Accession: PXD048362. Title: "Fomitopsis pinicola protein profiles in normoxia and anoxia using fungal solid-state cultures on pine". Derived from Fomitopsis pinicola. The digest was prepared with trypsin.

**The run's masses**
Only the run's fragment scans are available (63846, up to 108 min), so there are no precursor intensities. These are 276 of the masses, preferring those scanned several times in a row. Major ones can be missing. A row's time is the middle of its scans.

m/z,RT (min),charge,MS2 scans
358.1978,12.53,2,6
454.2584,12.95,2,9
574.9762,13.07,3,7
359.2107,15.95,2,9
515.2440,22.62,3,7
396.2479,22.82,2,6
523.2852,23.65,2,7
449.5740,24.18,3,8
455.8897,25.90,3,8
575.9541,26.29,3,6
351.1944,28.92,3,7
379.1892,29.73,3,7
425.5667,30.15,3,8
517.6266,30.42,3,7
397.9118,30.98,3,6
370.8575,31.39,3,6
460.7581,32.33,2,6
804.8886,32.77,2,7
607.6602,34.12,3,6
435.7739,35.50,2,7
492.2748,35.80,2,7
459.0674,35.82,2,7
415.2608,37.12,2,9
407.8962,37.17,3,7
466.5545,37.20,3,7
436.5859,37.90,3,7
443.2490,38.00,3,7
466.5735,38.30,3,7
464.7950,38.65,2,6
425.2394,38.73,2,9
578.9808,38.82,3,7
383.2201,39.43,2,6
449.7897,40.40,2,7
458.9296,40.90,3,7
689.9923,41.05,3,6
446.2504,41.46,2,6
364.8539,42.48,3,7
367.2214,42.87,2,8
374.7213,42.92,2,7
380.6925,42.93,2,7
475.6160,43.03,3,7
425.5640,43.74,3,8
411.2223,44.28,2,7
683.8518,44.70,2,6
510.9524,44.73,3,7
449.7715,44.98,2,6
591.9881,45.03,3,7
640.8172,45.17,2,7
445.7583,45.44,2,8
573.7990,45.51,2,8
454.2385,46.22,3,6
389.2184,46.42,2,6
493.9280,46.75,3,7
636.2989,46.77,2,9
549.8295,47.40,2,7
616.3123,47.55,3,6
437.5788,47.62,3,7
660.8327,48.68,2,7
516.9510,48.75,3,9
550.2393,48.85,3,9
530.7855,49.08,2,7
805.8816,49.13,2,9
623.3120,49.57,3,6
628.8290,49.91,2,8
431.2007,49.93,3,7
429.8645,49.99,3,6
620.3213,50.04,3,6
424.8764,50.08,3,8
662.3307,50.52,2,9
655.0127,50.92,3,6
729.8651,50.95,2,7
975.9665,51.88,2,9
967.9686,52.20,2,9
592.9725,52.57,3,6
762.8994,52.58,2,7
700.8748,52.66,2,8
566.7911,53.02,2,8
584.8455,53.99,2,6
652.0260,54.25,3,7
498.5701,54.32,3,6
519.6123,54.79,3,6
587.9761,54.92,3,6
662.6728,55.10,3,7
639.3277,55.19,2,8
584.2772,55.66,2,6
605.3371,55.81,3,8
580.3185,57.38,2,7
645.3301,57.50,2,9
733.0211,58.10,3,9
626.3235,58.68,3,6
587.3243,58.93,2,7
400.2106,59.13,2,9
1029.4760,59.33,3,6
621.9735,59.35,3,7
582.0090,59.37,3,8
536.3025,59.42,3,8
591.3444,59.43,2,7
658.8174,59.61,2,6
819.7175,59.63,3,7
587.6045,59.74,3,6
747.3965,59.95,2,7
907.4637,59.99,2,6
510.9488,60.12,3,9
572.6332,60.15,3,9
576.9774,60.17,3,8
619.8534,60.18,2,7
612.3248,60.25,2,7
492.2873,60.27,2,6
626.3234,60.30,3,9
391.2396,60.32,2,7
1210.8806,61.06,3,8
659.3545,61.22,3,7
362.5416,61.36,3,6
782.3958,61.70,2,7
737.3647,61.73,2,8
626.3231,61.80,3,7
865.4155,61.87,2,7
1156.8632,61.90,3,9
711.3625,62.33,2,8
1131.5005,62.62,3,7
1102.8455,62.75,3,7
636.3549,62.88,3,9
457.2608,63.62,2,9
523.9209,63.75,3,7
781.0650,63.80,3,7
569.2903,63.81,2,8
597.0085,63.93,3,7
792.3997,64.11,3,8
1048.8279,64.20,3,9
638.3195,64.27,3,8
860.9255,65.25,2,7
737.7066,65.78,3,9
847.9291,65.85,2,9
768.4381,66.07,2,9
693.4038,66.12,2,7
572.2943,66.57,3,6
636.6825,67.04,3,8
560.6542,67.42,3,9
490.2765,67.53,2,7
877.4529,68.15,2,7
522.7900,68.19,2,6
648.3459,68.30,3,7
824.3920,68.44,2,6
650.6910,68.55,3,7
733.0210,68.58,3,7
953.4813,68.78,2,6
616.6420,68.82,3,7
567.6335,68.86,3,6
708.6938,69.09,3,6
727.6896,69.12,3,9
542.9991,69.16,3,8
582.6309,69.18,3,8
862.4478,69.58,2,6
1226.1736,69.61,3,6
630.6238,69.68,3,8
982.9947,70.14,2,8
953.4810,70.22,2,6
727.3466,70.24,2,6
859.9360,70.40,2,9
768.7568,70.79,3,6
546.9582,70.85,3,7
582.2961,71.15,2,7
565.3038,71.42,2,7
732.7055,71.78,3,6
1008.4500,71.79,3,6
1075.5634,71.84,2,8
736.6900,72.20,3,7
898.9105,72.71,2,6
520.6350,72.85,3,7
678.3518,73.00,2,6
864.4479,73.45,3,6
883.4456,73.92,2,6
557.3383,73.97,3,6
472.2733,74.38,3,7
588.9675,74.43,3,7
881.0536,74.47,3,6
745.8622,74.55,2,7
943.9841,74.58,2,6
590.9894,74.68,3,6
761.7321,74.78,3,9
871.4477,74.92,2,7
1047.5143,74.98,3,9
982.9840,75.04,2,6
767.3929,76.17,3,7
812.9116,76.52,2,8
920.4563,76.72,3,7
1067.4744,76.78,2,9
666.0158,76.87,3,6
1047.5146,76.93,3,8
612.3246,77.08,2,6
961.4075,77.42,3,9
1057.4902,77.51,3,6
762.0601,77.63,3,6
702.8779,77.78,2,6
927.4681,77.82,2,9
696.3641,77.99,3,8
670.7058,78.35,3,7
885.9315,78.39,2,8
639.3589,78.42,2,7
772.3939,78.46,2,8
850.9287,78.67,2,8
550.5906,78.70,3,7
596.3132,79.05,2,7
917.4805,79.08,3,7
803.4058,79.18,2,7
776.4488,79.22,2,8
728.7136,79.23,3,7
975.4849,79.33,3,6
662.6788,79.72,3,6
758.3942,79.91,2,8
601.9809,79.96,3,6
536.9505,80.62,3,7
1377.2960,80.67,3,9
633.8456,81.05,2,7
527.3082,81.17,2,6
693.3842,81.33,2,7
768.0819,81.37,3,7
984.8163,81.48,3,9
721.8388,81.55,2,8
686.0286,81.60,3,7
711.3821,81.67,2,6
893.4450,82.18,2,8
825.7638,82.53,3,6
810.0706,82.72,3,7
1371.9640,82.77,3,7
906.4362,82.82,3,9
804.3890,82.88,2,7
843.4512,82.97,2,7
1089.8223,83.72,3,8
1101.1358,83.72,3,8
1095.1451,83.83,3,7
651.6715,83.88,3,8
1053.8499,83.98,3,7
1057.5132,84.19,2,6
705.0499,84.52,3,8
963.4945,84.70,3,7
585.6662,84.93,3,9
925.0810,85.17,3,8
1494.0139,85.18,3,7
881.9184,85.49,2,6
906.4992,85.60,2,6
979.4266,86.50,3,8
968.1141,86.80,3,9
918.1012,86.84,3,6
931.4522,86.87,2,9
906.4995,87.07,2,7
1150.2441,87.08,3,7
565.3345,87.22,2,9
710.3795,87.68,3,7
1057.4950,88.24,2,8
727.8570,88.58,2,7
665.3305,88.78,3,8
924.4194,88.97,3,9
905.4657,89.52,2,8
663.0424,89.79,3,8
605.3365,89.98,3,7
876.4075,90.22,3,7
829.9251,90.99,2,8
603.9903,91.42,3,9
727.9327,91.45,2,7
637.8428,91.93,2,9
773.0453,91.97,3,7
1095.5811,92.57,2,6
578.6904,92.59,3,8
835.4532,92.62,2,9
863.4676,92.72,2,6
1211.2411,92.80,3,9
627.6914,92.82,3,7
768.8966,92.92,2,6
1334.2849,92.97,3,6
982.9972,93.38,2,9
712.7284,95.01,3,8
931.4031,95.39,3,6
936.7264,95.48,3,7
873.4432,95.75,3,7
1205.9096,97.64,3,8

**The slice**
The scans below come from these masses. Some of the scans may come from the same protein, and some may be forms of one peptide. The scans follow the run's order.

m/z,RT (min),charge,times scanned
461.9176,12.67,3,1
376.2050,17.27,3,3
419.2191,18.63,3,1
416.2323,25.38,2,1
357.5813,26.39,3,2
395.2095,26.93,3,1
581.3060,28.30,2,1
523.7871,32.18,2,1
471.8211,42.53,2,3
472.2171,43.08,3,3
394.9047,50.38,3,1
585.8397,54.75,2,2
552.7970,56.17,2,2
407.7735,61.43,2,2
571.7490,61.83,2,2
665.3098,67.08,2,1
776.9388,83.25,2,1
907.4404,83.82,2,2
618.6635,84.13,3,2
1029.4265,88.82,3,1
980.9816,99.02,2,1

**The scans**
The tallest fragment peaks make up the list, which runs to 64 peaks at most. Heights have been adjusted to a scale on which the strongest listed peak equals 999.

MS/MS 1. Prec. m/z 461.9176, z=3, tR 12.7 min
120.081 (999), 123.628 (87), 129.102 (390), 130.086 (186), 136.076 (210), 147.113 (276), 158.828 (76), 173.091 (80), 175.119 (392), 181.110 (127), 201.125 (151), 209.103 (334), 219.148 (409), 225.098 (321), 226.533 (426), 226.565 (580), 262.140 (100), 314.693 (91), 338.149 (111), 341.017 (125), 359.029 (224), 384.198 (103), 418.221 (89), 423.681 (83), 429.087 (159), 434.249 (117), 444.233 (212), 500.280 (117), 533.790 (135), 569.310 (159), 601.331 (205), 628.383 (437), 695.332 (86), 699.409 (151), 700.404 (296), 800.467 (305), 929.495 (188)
Peptide call: FVAHETAPVREK (confidence 0.99)
From: Heat shock protein 30 (FOMPIDRAFT_1023944, S8E579, Fomitopsis schrenkii)
Ion assignments: 147.113 = y1 | 628.383 = y5 | 314.693 = y5²⁺ | 699.409 = y6 | 800.467 = y7 | 929.495 = y8 | 533.790 = y9²⁺ | 569.310 = y10²⁺ | 129.102 = y1-H2O | 130.086 = y1-NH3 | 219.148 = a2 | 338.149 = internal AHE | 120.081 = imm F

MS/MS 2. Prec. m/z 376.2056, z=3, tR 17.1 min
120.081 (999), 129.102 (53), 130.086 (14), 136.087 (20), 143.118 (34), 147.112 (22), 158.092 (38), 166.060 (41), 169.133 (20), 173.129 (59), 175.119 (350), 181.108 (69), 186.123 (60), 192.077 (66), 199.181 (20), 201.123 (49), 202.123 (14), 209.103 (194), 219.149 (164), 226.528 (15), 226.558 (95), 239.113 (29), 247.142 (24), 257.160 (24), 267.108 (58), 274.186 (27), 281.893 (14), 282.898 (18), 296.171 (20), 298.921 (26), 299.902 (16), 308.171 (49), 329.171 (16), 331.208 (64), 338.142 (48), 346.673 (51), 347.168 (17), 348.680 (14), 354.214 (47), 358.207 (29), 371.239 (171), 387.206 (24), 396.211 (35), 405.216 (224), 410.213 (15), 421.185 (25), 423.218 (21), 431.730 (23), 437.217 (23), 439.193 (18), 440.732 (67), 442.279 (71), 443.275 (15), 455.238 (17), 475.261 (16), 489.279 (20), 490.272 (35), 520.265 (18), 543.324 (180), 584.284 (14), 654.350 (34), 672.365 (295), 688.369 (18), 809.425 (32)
Relative to scan 1, the neutral mass is about 257.14 Da lighter. Moved by the same mass, divided by the ion's charge: that scan's y5 to 371.239 (y3 here), y5²⁺ to 186.123 (y3²⁺ here), y6 to 442.279 (y4 here), y7 to 543.324 (y5 here), y8 to 672.365 (y6 here).
Peptide call: FVAHETAPVR (confidence 0.99)
From: Heat shock protein 30 (FOMPIDRAFT_1023944, S8E579, Fomitopsis schrenkii)
Ion assignments: 175.119 = y1 | 274.186 = y2 | 371.239 = y3 | 186.123 = y3²⁺ | 442.279 = y4 | 543.324 = y5 | 672.365 = y6 | 809.425 = y7 | 405.216 = y7²⁺ | 440.732 = y8²⁺ | 490.272 = y9²⁺ | 247.142 = b2 | 455.238 = b4 | 584.284 = b5 | 158.092 = y1-NH3 | 257.160 = y2-NH3 | 354.214 = y3-NH3 | 654.350 = y6-H2O | 396.211 = y7-H2O²⁺ | 431.730 = y8-H2O²⁺ | 219.149 = a2 | 181.108 = internal AH-CO | 209.103 = internal AH | 239.113 = internal HE-CO | 267.108 = internal HE | 308.171 = internal VAH | 338.142 = internal AHE | 439.193 = internal AHET | 120.081 = imm F

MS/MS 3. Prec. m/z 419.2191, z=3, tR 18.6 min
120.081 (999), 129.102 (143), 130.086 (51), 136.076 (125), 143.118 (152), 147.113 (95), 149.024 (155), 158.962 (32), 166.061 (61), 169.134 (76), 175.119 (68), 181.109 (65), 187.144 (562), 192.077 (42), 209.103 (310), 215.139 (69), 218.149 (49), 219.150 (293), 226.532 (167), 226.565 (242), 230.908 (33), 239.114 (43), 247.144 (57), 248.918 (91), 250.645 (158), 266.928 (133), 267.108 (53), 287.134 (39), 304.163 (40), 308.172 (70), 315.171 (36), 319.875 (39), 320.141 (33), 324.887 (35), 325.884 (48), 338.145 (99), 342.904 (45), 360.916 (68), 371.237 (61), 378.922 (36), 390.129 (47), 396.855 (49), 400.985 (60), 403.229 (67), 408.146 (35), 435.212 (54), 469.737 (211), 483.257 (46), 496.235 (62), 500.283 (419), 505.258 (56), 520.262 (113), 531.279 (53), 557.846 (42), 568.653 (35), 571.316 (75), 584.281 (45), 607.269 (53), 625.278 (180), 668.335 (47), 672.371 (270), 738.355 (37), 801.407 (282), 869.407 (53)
Relative to scan 1, the neutral mass is about 128.10 Da lighter. Moved by the same mass, divided by the ion's charge: scan 1's y5 to 500.283 (y4 here), y5²⁺ to 250.645 (y4²⁺ here), y6 to 571.316 (y5 here), y7 to 672.371 (y6 here), y8 to 801.407 (y7 here).
Peptide call: FVAHETAPVRE (confidence 0.99)
From: Heat shock protein 30 (FOMPIDRAFT_1023944, S8E579, Fomitopsis schrenkii)
Ion assignments: 304.163 = y2 | 403.229 = y3 | 500.283 = y4 | 250.645 = y4²⁺ | 571.316 = y5 | 672.371 = y6 | 801.407 = y7 | 469.737 = y8²⁺ | 505.258 = y9²⁺ | 247.144 = b2 | 584.281 = b5 | 287.134 = y2-NH3 | 483.257 = y4-NH3 | 738.355 = b7-H2O | 219.150 = a2 | 181.109 = internal AH-CO | 209.103 = internal AH | 239.114 = internal HE-CO | 267.108 = internal HE | 308.172 = internal VAH | 338.145 = internal AHE | 120.081 = imm F

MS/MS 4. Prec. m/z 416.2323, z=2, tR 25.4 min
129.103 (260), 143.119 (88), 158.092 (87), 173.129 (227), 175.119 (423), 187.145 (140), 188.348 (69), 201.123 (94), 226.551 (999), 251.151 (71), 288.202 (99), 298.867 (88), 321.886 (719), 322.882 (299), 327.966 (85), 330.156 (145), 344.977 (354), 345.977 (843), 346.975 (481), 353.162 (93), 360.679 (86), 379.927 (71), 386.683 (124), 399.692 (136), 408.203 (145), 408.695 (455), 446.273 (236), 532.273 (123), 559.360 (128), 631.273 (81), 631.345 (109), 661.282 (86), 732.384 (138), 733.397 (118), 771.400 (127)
Peptide call: VTVDEIR (confidence 0.75); alternatively none of these (confidence 0.25)
From: Acetyl-CoA synthetase-like protein (FOMPIDRAFT_1024545, S8FAR9, Fomitopsis schrenkii), if the peptide is right
Ion assignments: 175.119 = y1 | 288.202 = y2 | 532.273 = y4 | 631.345 = y5 | 732.384 = y6 | 201.123 = b2 | 158.092 = y1-NH3 | 173.129 = a2

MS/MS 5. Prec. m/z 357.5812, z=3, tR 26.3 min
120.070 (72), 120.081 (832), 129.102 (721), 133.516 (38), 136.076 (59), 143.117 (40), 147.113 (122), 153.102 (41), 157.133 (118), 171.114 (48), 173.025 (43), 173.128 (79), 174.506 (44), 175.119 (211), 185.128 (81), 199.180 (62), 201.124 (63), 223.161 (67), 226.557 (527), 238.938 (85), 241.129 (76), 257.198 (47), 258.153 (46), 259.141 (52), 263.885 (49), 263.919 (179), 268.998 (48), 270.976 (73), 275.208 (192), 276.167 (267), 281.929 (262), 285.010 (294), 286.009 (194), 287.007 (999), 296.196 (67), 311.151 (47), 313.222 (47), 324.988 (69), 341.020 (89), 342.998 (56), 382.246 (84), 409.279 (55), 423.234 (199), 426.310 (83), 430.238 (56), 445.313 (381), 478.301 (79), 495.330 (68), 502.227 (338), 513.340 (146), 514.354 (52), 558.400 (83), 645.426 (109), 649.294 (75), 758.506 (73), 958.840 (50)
Peptide call: KALLSLGLKK (confidence 0.99)
From: Nascent polypeptide-associated complex subunit alpha (DAEQUDRAFT_812638, A0A165P540, Daedalea quercina)
Ion assignments: 147.113 = y1 | 275.208 = y2 | 445.313 = y4 | 223.161 = y4²⁺ | 558.400 = y5 | 645.426 = y6 | 758.506 = y7 | 313.222 = b3 | 426.310 = b4 | 513.340 = b5 | 129.102 = y1-H2O | 257.198 = y2-H2O | 296.196 = b3-NH3 | 409.279 = b4-NH3 | 495.330 = b5-H2O

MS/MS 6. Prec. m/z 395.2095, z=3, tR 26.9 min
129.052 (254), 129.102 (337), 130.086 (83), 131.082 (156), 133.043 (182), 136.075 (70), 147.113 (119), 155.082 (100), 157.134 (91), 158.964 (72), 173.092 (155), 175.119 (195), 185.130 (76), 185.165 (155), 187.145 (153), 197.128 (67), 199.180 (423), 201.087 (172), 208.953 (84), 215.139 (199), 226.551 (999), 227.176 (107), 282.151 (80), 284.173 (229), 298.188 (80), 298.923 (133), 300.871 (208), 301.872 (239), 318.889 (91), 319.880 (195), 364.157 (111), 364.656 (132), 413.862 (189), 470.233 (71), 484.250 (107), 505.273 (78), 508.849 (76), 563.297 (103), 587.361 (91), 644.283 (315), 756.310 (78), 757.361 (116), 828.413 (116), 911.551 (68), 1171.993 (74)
Peptide call: LIEALC(cam)AEHK (confidence 0.99)
From: 40S ribosomal protein S12 (FOMPIDRAFT_1023607, S8FRK0, Fomitopsis schrenkii)
Ion assignments: 147.113 = y1 | 284.173 = y2 | 484.250 = y4 | 644.283 = y5 | 757.361 = y6 | 828.413 = y7 | 227.176 = b2 | 129.102 = y1-H2O | 130.086 = y1-NH3 | 199.180 = a2 | 133.043 = imm C(cam)

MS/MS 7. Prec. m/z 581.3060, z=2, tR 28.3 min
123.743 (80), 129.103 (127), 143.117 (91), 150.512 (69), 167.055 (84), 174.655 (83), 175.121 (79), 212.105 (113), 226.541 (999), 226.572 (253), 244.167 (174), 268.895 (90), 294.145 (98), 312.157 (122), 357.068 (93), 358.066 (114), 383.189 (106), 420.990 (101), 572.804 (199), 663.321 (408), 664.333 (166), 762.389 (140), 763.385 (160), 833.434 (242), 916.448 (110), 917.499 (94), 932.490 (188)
Peptide call: QTVAVGC(cam)SLAR (confidence 0.99)
From: Arginase (FOMPIDRAFT_1037049, S8FCM4, Fomitopsis schrenkii)
Ion assignments: 175.121 = y1 | 663.321 = y6 | 762.389 = y7 | 833.434 = y8 | 932.490 = y9 | 916.448 = b9 | 212.105 = b2-H2O | 312.157 = b3-NH3 | 383.189 = b4-NH3

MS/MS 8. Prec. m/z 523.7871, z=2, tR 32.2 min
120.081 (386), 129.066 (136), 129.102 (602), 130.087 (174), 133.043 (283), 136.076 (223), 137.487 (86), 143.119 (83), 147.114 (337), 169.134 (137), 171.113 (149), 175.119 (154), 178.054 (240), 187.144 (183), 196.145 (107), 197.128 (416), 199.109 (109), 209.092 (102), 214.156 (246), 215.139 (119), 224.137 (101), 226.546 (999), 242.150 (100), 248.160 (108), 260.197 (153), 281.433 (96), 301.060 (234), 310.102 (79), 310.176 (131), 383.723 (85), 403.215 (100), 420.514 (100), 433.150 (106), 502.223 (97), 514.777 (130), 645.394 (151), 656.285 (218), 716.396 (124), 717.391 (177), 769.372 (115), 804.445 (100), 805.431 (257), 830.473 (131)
Peptide call: QIC(cam)SNALLK (confidence 0.80); alternatively none of these (confidence 0.20)
From: G-protein alpha subunit (FOMPIDRAFT_67446, S8ERB1, Fomitopsis schrenkii), if the peptide is right
Ion assignments: 147.114 = y1 | 260.197 = y2 | 645.394 = y6 | 805.431 = y7 | 403.215 = y7²⁺ | 242.150 = b2 | 129.102 = y1-H2O | 130.087 = y1-NH3 | 224.137 = b2-H2O | 656.285 = b6-H2O | 769.372 = b7-H2O | 214.156 = a2 | 514.777 = p-H2O²⁺ | 433.150 = internal C(cam)SNA | 133.043 = imm C(cam)

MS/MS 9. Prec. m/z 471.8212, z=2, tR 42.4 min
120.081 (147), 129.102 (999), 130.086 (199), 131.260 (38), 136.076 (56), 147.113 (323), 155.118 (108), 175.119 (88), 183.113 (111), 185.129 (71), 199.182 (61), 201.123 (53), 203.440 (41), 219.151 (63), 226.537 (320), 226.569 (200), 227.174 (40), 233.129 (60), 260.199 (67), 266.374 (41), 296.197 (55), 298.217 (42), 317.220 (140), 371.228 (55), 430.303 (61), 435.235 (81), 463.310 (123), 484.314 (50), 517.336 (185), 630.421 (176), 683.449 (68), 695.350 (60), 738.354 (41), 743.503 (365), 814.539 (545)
Compared with scan 5, the neutral mass is about 128.09 Da lighter. Shared peaks include scan 5's y1. Moved by the same mass: scan 5's y4 to 317.220 (y3 here), y5 to 430.303 (y4 here), y6 to 517.336 (y5 here), y7 to 630.421 (y6 here).
Peptide call: KALLSLGLK (confidence 0.99)
From: Nascent polypeptide-associated complex subunit alpha (DAEQUDRAFT_812638, A0A165P540, Daedalea quercina)
Ion assignments: 147.113 = y1 | 260.199 = y2 | 317.220 = y3 | 430.303 = y4 | 517.336 = y5 | 630.421 = y6 | 743.503 = y7 | 814.539 = y8 | 683.449 = b7 | 129.102 = y1-H2O | 130.086 = y1-NH3 | 183.113 = b2-NH3 | 296.197 = b3-NH3 | 463.310 = p-NH3²⁺ | 185.129 = internal AL | 199.182 = internal LL-CO | 201.123 = internal LS | 227.174 = internal LL | 371.228 = internal LSLG

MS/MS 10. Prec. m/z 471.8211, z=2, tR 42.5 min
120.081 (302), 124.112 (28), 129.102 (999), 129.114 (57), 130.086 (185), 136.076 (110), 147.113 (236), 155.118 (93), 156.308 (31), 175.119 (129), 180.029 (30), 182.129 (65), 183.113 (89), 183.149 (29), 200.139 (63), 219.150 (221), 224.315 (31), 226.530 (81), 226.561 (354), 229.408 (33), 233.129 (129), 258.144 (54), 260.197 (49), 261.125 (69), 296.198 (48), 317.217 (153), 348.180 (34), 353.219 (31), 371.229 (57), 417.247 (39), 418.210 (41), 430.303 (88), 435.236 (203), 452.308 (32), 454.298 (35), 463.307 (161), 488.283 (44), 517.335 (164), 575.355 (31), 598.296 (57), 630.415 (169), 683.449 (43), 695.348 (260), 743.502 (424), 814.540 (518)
The same precursor as scan 9 and at about the same time. The peaks in common include that scan's y1, y2, y3, y4, y5, y6, y7 and y8.
Peptide call: KALLSLGLK (confidence 0.99)
From: Nascent polypeptide-associated complex subunit alpha (DAEQUDRAFT_812638, A0A165P540, Daedalea quercina)
Ion assignments: 147.113 = y1 | 260.197 = y2 | 317.217 = y3 | 430.303 = y4 | 517.335 = y5 | 630.415 = y6 | 743.502 = y7 | 814.540 = y8 | 200.139 = b2 | 683.449 = b7 | 129.102 = y1-H2O | 130.086 = y1-NH3 | 182.129 = b2-H2O | 183.113 = b2-NH3 | 296.198 = b3-NH3 | 463.307 = p-NH3²⁺ | 258.144 = internal SLG | 371.229 = internal LSLG

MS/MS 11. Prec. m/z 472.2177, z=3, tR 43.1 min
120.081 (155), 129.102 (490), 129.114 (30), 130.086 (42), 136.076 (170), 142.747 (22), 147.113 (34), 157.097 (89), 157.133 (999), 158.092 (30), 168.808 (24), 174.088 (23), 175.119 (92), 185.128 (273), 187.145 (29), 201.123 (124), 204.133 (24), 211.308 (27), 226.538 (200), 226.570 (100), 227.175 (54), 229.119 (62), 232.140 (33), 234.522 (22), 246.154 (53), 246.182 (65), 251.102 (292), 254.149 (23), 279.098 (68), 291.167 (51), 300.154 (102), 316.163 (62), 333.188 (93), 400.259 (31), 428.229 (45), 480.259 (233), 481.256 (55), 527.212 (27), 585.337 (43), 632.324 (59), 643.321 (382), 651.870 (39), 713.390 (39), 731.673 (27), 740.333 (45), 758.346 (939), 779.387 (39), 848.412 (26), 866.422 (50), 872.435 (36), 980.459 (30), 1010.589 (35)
Peptide call: GVDYNSFGFHSGK (confidence 0.99)
From: Heat shock protein 30 (FOMPIDRAFT_1023944, S8E579, Fomitopsis schrenkii)
Ion assignments: 147.113 = y1 | 204.133 = y2 | 291.167 = y3 | 428.229 = y4 | 632.324 = y6 | 779.387 = y7 | 866.422 = y8 | 980.459 = y9 | 157.097 = b2 | 130.086 = y1-NH3 | 848.412 = y8-H2O | 129.102 = a2 | 120.081 = imm F | 136.076 = imm Y
Apparently also in the isolation window: AIDYFTGR, charge 2, m/z 471.74; its peaks: 175.119 = y1 | 185.128 = b2 | 232.140 = y2 | 300.154 = b3 | 333.188 = y3 | 480.259 = y4 | 643.321 = y5 | 758.346 = y6

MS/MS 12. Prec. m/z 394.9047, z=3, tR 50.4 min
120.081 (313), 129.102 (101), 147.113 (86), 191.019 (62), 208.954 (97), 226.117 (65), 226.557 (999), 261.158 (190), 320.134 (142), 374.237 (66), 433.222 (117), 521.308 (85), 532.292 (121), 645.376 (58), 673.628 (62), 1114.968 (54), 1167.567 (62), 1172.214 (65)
Peptide call: QAHLVLFLNK (confidence 0.90)
From: G-protein alpha subunit (FOMPIDRAFT_67446, S8ERB1, Fomitopsis schrenkii)
Ion assignments: 147.113 = y1 | 261.158 = y2 | 374.237 = y3 | 521.308 = y4 | 129.102 = y1-H2O | 320.134 = b3-NH3 | 433.222 = b4-NH3 | 532.292 = b5-NH3 | 645.376 = b6-NH3 | 120.081 = imm F

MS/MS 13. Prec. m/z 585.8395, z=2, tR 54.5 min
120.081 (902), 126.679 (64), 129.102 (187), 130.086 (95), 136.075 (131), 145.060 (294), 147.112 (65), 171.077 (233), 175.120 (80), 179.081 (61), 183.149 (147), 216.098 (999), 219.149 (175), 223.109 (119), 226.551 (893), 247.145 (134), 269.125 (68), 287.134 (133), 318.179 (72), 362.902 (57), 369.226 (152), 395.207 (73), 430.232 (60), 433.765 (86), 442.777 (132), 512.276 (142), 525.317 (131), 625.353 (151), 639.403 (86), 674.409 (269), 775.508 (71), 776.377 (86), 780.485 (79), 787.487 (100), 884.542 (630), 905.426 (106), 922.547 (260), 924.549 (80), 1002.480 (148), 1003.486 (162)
Peptide call: SGAAPLTAELIK (confidence 0.99)
From: Acetyl-CoA synthetase-like protein (FOMPIDRAFT_1024545, S8FAR9, Fomitopsis schrenkii)
Ion assignments: 147.112 = y1 | 674.409 = y6 | 787.487 = y7 | 884.542 = y8 | 442.777 = y8²⁺ | 145.060 = b2 | 216.098 = b3 | 287.134 = b4 | 129.102 = y1-H2O | 130.086 = y1-NH3 | 433.765 = y8-H2O²⁺ | 269.125 = b4-H2O | 625.353 = internal PLTAEL

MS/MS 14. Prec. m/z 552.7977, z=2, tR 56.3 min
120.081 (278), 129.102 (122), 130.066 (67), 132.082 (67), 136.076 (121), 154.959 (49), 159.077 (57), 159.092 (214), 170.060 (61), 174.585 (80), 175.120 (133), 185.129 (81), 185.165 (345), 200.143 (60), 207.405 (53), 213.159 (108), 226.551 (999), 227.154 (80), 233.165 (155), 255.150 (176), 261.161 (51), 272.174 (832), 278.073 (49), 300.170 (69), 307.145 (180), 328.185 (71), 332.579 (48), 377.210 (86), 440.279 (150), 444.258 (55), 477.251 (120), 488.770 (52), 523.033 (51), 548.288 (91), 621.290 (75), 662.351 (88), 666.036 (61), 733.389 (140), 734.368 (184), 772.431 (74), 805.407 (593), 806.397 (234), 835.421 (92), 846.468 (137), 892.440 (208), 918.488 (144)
Peptide call: VLGTWAGLC(cam)K (confidence 0.99)
From: 40S ribosomal protein S12 (FOMPIDRAFT_1023607, S8FRK0, Fomitopsis schrenkii)
Ion assignments: 307.145 = y2 | 477.251 = y4 | 548.288 = y5 | 734.368 = y6 | 835.421 = y7 | 892.440 = y8 | 213.159 = b2 | 129.102 = y1-H2O | 185.165 = a2 | 159.092 = imm W

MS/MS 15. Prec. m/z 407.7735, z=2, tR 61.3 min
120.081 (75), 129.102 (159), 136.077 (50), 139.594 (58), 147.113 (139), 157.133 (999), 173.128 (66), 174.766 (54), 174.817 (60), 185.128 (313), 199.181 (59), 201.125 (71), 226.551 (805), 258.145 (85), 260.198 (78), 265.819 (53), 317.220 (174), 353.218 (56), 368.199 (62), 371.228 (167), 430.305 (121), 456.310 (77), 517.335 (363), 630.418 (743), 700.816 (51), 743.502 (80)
Against scan 10, this peptide measures about 128.10 Da lighter. The peaks in common include scan 10's y1, y2, y3, y4, y5, y6 and y7.
Peptide call: ALLSLGLK (confidence 0.99)
From: Nascent polypeptide-associated complex subunit alpha (DAEQUDRAFT_812638, A0A165P540, Daedalea quercina)
Ion assignments: 147.113 = y1 | 260.198 = y2 | 317.220 = y3 | 430.305 = y4 | 517.335 = y5 | 630.418 = y6 | 743.502 = y7 | 185.128 = b2 | 129.102 = y1-H2O | 157.133 = a2 | 173.128 = internal LS-CO | 201.125 = internal LS | 258.145 = internal SLG | 371.228 = internal LSLG

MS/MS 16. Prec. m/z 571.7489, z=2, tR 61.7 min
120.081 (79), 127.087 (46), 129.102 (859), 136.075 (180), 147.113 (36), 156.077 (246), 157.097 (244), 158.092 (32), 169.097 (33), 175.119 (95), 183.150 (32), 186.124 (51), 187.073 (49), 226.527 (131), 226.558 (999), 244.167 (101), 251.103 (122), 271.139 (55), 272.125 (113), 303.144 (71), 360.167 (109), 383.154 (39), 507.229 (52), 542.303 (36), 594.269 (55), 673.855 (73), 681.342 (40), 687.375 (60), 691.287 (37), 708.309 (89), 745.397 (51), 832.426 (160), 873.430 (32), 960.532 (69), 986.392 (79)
Against scan 11, this peptide measures about 272.15 Da lighter. The peaks in common include that scan's b2. Moved by the same mass: that scan's y4 to 156.077 (y1 here), y6 to 360.167 (y3 here), y7 to 507.229 (y4 here), y8 to 594.269 (y5 here), y9 to 708.309 (y6 here).
Peptide call: GVDYNSFGFH (confidence 0.99)
From: Heat shock protein 30 (FOMPIDRAFT_1023944, S8E579, Fomitopsis schrenkii)
Ion assignments: 156.077 = y1 | 303.144 = y2 | 360.167 = y3 | 507.229 = y4 | 594.269 = y5 | 708.309 = y6 | 986.392 = y8 | 157.097 = b2 | 272.125 = b3 | 691.287 = y6-NH3 | 129.102 = a2 | 120.081 = imm F | 136.075 = imm Y

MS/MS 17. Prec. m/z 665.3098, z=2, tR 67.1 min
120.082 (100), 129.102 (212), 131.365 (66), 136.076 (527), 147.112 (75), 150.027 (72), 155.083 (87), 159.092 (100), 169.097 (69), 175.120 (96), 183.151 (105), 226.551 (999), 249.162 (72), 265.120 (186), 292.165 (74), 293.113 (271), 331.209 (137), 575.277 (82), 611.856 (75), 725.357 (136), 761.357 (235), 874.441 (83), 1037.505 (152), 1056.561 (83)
Peptide call: YEYLWEDGVR (confidence 0.99)
From: Mob1/phocein (DAEQUDRAFT_587835, A0A165SUN6, Daedalea quercina)
Ion assignments: 175.120 = y1 | 331.209 = y3 | 575.277 = y5 | 761.357 = y6 | 874.441 = y7 | 1037.505 = y8 | 293.113 = b2 | 265.120 = a2 | 136.076 = imm Y | 159.092 = imm W

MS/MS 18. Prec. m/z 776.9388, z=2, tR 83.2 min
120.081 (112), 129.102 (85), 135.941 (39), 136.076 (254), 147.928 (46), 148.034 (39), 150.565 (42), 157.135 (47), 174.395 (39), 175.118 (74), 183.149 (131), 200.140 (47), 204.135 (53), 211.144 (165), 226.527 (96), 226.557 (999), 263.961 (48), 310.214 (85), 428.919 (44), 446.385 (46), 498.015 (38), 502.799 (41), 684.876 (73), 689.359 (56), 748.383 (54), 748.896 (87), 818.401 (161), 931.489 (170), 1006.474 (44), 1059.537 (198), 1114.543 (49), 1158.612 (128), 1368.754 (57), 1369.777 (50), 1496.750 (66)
Peptide call: LAPLVQLESQLADR (confidence 0.99)
From: G-protein alpha subunit (FOMPIDRAFT_67446, S8ERB1, Fomitopsis schrenkii)
Ion assignments: 175.118 = y1 | 689.359 = y6 | 818.401 = y7 | 931.489 = y8 | 1059.537 = y9 | 1158.612 = y10 | 1368.754 = y12 | 684.876 = y12²⁺ | 157.135 = a2 | 310.214 = internal PLV

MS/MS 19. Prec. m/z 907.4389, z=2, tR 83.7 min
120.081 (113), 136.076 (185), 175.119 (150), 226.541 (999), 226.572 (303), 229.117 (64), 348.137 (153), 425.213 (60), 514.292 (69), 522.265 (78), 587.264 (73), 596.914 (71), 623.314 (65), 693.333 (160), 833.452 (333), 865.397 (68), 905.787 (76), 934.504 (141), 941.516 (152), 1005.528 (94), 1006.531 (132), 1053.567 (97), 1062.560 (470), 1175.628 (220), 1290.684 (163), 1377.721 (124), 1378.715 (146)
Peptide call: FSMASDLGATPITAEFR (confidence 0.99)
From: Heat shock protein 30 (FOMPIDRAFT_1023944, S8E579, Fomitopsis schrenkii)
Ion assignments: 175.119 = y1 | 522.265 = y4 | 623.314 = y5 | 833.452 = y7 | 934.504 = y8 | 1005.528 = y9 | 1062.560 = y10 | 1175.628 = y11 | 1290.684 = y12 | 1377.721 = y13 | 348.137 = b3-H2O | 229.117 = internal DL | 120.081 = imm F | 1378.715 = y13 iso1

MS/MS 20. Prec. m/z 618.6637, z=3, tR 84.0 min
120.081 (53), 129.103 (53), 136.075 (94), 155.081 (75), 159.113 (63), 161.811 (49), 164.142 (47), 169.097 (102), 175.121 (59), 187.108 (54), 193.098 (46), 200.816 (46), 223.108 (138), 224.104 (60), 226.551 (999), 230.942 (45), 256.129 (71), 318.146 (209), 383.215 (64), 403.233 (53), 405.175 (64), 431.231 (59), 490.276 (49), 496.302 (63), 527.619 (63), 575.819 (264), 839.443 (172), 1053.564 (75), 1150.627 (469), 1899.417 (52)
Peptide call: VSSPGYIPTIDDILHAR (confidence 0.90)
From: G-protein alpha subunit (FOMPIDRAFT_67446, S8ERB1, Fomitopsis schrenkii)
Ion assignments: 175.121 = y1 | 383.215 = y3 | 496.302 = y4 | 839.443 = y7 | 1053.564 = y9 | 1150.627 = y10 | 575.819 = y10²⁺ | 527.619 = y14³⁺ | 187.108 = b2 | 169.097 = b2-H2O | 256.129 = b3-H2O | 159.113 = a2 | 155.081 = internal PG | 318.146 = internal PGY | 431.231 = internal PGYI | 136.075 = imm Y

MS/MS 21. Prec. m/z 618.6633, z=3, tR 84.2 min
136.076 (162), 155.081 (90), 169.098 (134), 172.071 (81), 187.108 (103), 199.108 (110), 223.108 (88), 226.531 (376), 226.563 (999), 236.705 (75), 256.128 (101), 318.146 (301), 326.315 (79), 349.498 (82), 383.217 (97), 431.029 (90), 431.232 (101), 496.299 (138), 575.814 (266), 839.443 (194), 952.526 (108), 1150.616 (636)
The same precursor as scan 20 and at about the same time. Recurring here: that scan's b2, y3, y4, y7, y10 and y10²⁺.
Peptide call: VSSPGYIPTIDDILHAR (confidence 0.90)
From: G-protein alpha subunit (FOMPIDRAFT_67446, S8ERB1, Fomitopsis schrenkii)
Ion assignments: 383.217 = y3 | 496.299 = y4 | 839.443 = y7 | 952.526 = y8 | 1150.616 = y10 | 575.814 = y10²⁺ | 187.108 = b2 | 169.098 = b2-H2O | 256.128 = b3-H2O | 155.081 = internal PG | 199.108 = internal PT | 318.146 = internal PGY | 431.232 = internal PGYI | 136.076 = imm Y

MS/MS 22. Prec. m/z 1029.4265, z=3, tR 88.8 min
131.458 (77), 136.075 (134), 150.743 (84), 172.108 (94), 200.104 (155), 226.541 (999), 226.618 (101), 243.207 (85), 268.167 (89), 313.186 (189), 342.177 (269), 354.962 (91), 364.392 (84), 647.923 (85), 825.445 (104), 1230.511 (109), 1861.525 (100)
Peptide call: unassigned

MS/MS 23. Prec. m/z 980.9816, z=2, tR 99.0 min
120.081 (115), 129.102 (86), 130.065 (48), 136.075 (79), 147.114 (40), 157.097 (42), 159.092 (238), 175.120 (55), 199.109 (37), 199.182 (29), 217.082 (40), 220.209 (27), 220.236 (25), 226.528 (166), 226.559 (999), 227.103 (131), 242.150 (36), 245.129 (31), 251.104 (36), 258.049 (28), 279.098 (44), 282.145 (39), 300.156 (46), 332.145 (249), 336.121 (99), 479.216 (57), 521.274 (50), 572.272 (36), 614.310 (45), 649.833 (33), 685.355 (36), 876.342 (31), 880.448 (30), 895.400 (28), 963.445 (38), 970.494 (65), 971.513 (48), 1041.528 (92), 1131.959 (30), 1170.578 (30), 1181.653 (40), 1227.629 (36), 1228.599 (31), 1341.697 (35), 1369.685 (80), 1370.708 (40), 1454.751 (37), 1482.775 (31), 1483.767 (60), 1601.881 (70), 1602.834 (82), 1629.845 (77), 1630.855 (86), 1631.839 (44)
Peptide call: DYGVESEGLNVLLDYFK (confidence 0.90)
From: 40S ribosomal protein S12 (FOMPIDRAFT_1023607, S8FRK0, Fomitopsis schrenkii)
Ion assignments: 147.114 = y1 | 572.272 = y4 | 685.355 = y5 | 1181.653 = y10 | 279.098 = b2 | 336.121 = b3 | 129.102 = y1-H2O | 251.104 = a2 | 120.081 = imm F | 136.075 = imm Y

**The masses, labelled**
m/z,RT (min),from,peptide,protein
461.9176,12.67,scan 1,FVAHETAPVREK,Heat shock protein 30 (S8E579)
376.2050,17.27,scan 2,FVAHETAPVR,Heat shock protein 30 (S8E579)
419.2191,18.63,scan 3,FVAHETAPVRE,Heat shock protein 30 (S8E579)
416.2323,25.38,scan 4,VTVDEIR (uncertain),"Acetyl-CoA synthetase-like protein (S8FAR9), if the peptide is right"
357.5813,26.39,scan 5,KALLSLGLKK,Nascent polypeptide-associated complex subunit alpha (A0A165P540)
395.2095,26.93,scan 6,LIEALC(cam)AEHK,40S ribosomal protein S12 (S8FRK0)
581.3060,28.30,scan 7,QTVAVGC(cam)SLAR,Arginase (S8FCM4)
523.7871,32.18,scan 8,QIC(cam)SNALLK (uncertain),"G-protein alpha subunit (S8ERB1), if the peptide is right"
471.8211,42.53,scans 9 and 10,KALLSLGLK,Nascent polypeptide-associated complex subunit alpha (A0A165P540)
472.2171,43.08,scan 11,GVDYNSFGFHSGK,Heat shock protein 30 (S8E579)
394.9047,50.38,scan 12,QAHLVLFLNK,G-protein alpha subunit (S8ERB1)
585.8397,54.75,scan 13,SGAAPLTAELIK,Acetyl-CoA synthetase-like protein (S8FAR9)
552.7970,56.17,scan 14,VLGTWAGLC(cam)K,40S ribosomal protein S12 (S8FRK0)
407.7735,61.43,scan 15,ALLSLGLK,Nascent polypeptide-associated complex subunit alpha (A0A165P540)
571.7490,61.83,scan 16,GVDYNSFGFH,Heat shock protein 30 (S8E579)
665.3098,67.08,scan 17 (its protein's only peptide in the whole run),YEYLWEDGVR,Mob1/phocein (A0A165SUN6) (rests on one peptide)
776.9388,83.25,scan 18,LAPLVQLESQLADR,G-protein alpha subunit (S8ERB1)
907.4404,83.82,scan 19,FSMASDLGATPITAEFR,Heat shock protein 30 (S8E579)
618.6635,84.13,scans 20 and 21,VSSPGYIPTIDDILHAR,G-protein alpha subunit (S8ERB1)
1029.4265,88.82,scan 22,unknown,-
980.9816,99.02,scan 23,DYGVESEGLNVLLDYFK,40S ribosomal protein S12 (S8FRK0)

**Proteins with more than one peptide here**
- Scans 1, 2, 3, 11, 16 and 19: 6 peptides of Heat shock protein 30 (FOMPIDRAFT_1023944, S8E579, Fomitopsis schrenkii). These scans cover residues 71-87 and 243-267 of its 285 residues.
- Scans 5, 9, 10 and 15: 3 peptides of Nascent polypeptide-associated complex subunit alpha (DAEQUDRAFT_812638, A0A165P540, Daedalea quercina). These scans cover residues 56-65 of its 202 residues.
- Scans 6, 14 and 23: 3 peptides of 40S ribosomal protein S12 (FOMPIDRAFT_1023607, S8FRK0, Fomitopsis schrenkii). These scans cover residues 80-89, 100-109 and 129-145 of its 147 residues.
- Scans 12, 18, 20 and 21: 3 peptides of G-protein alpha subunit (FOMPIDRAFT_67446, S8ERB1, Fomitopsis schrenkii). These scans cover residues 193-206, 332-348 and 435-444 of its 532 residues. Scan 8 may belong here too.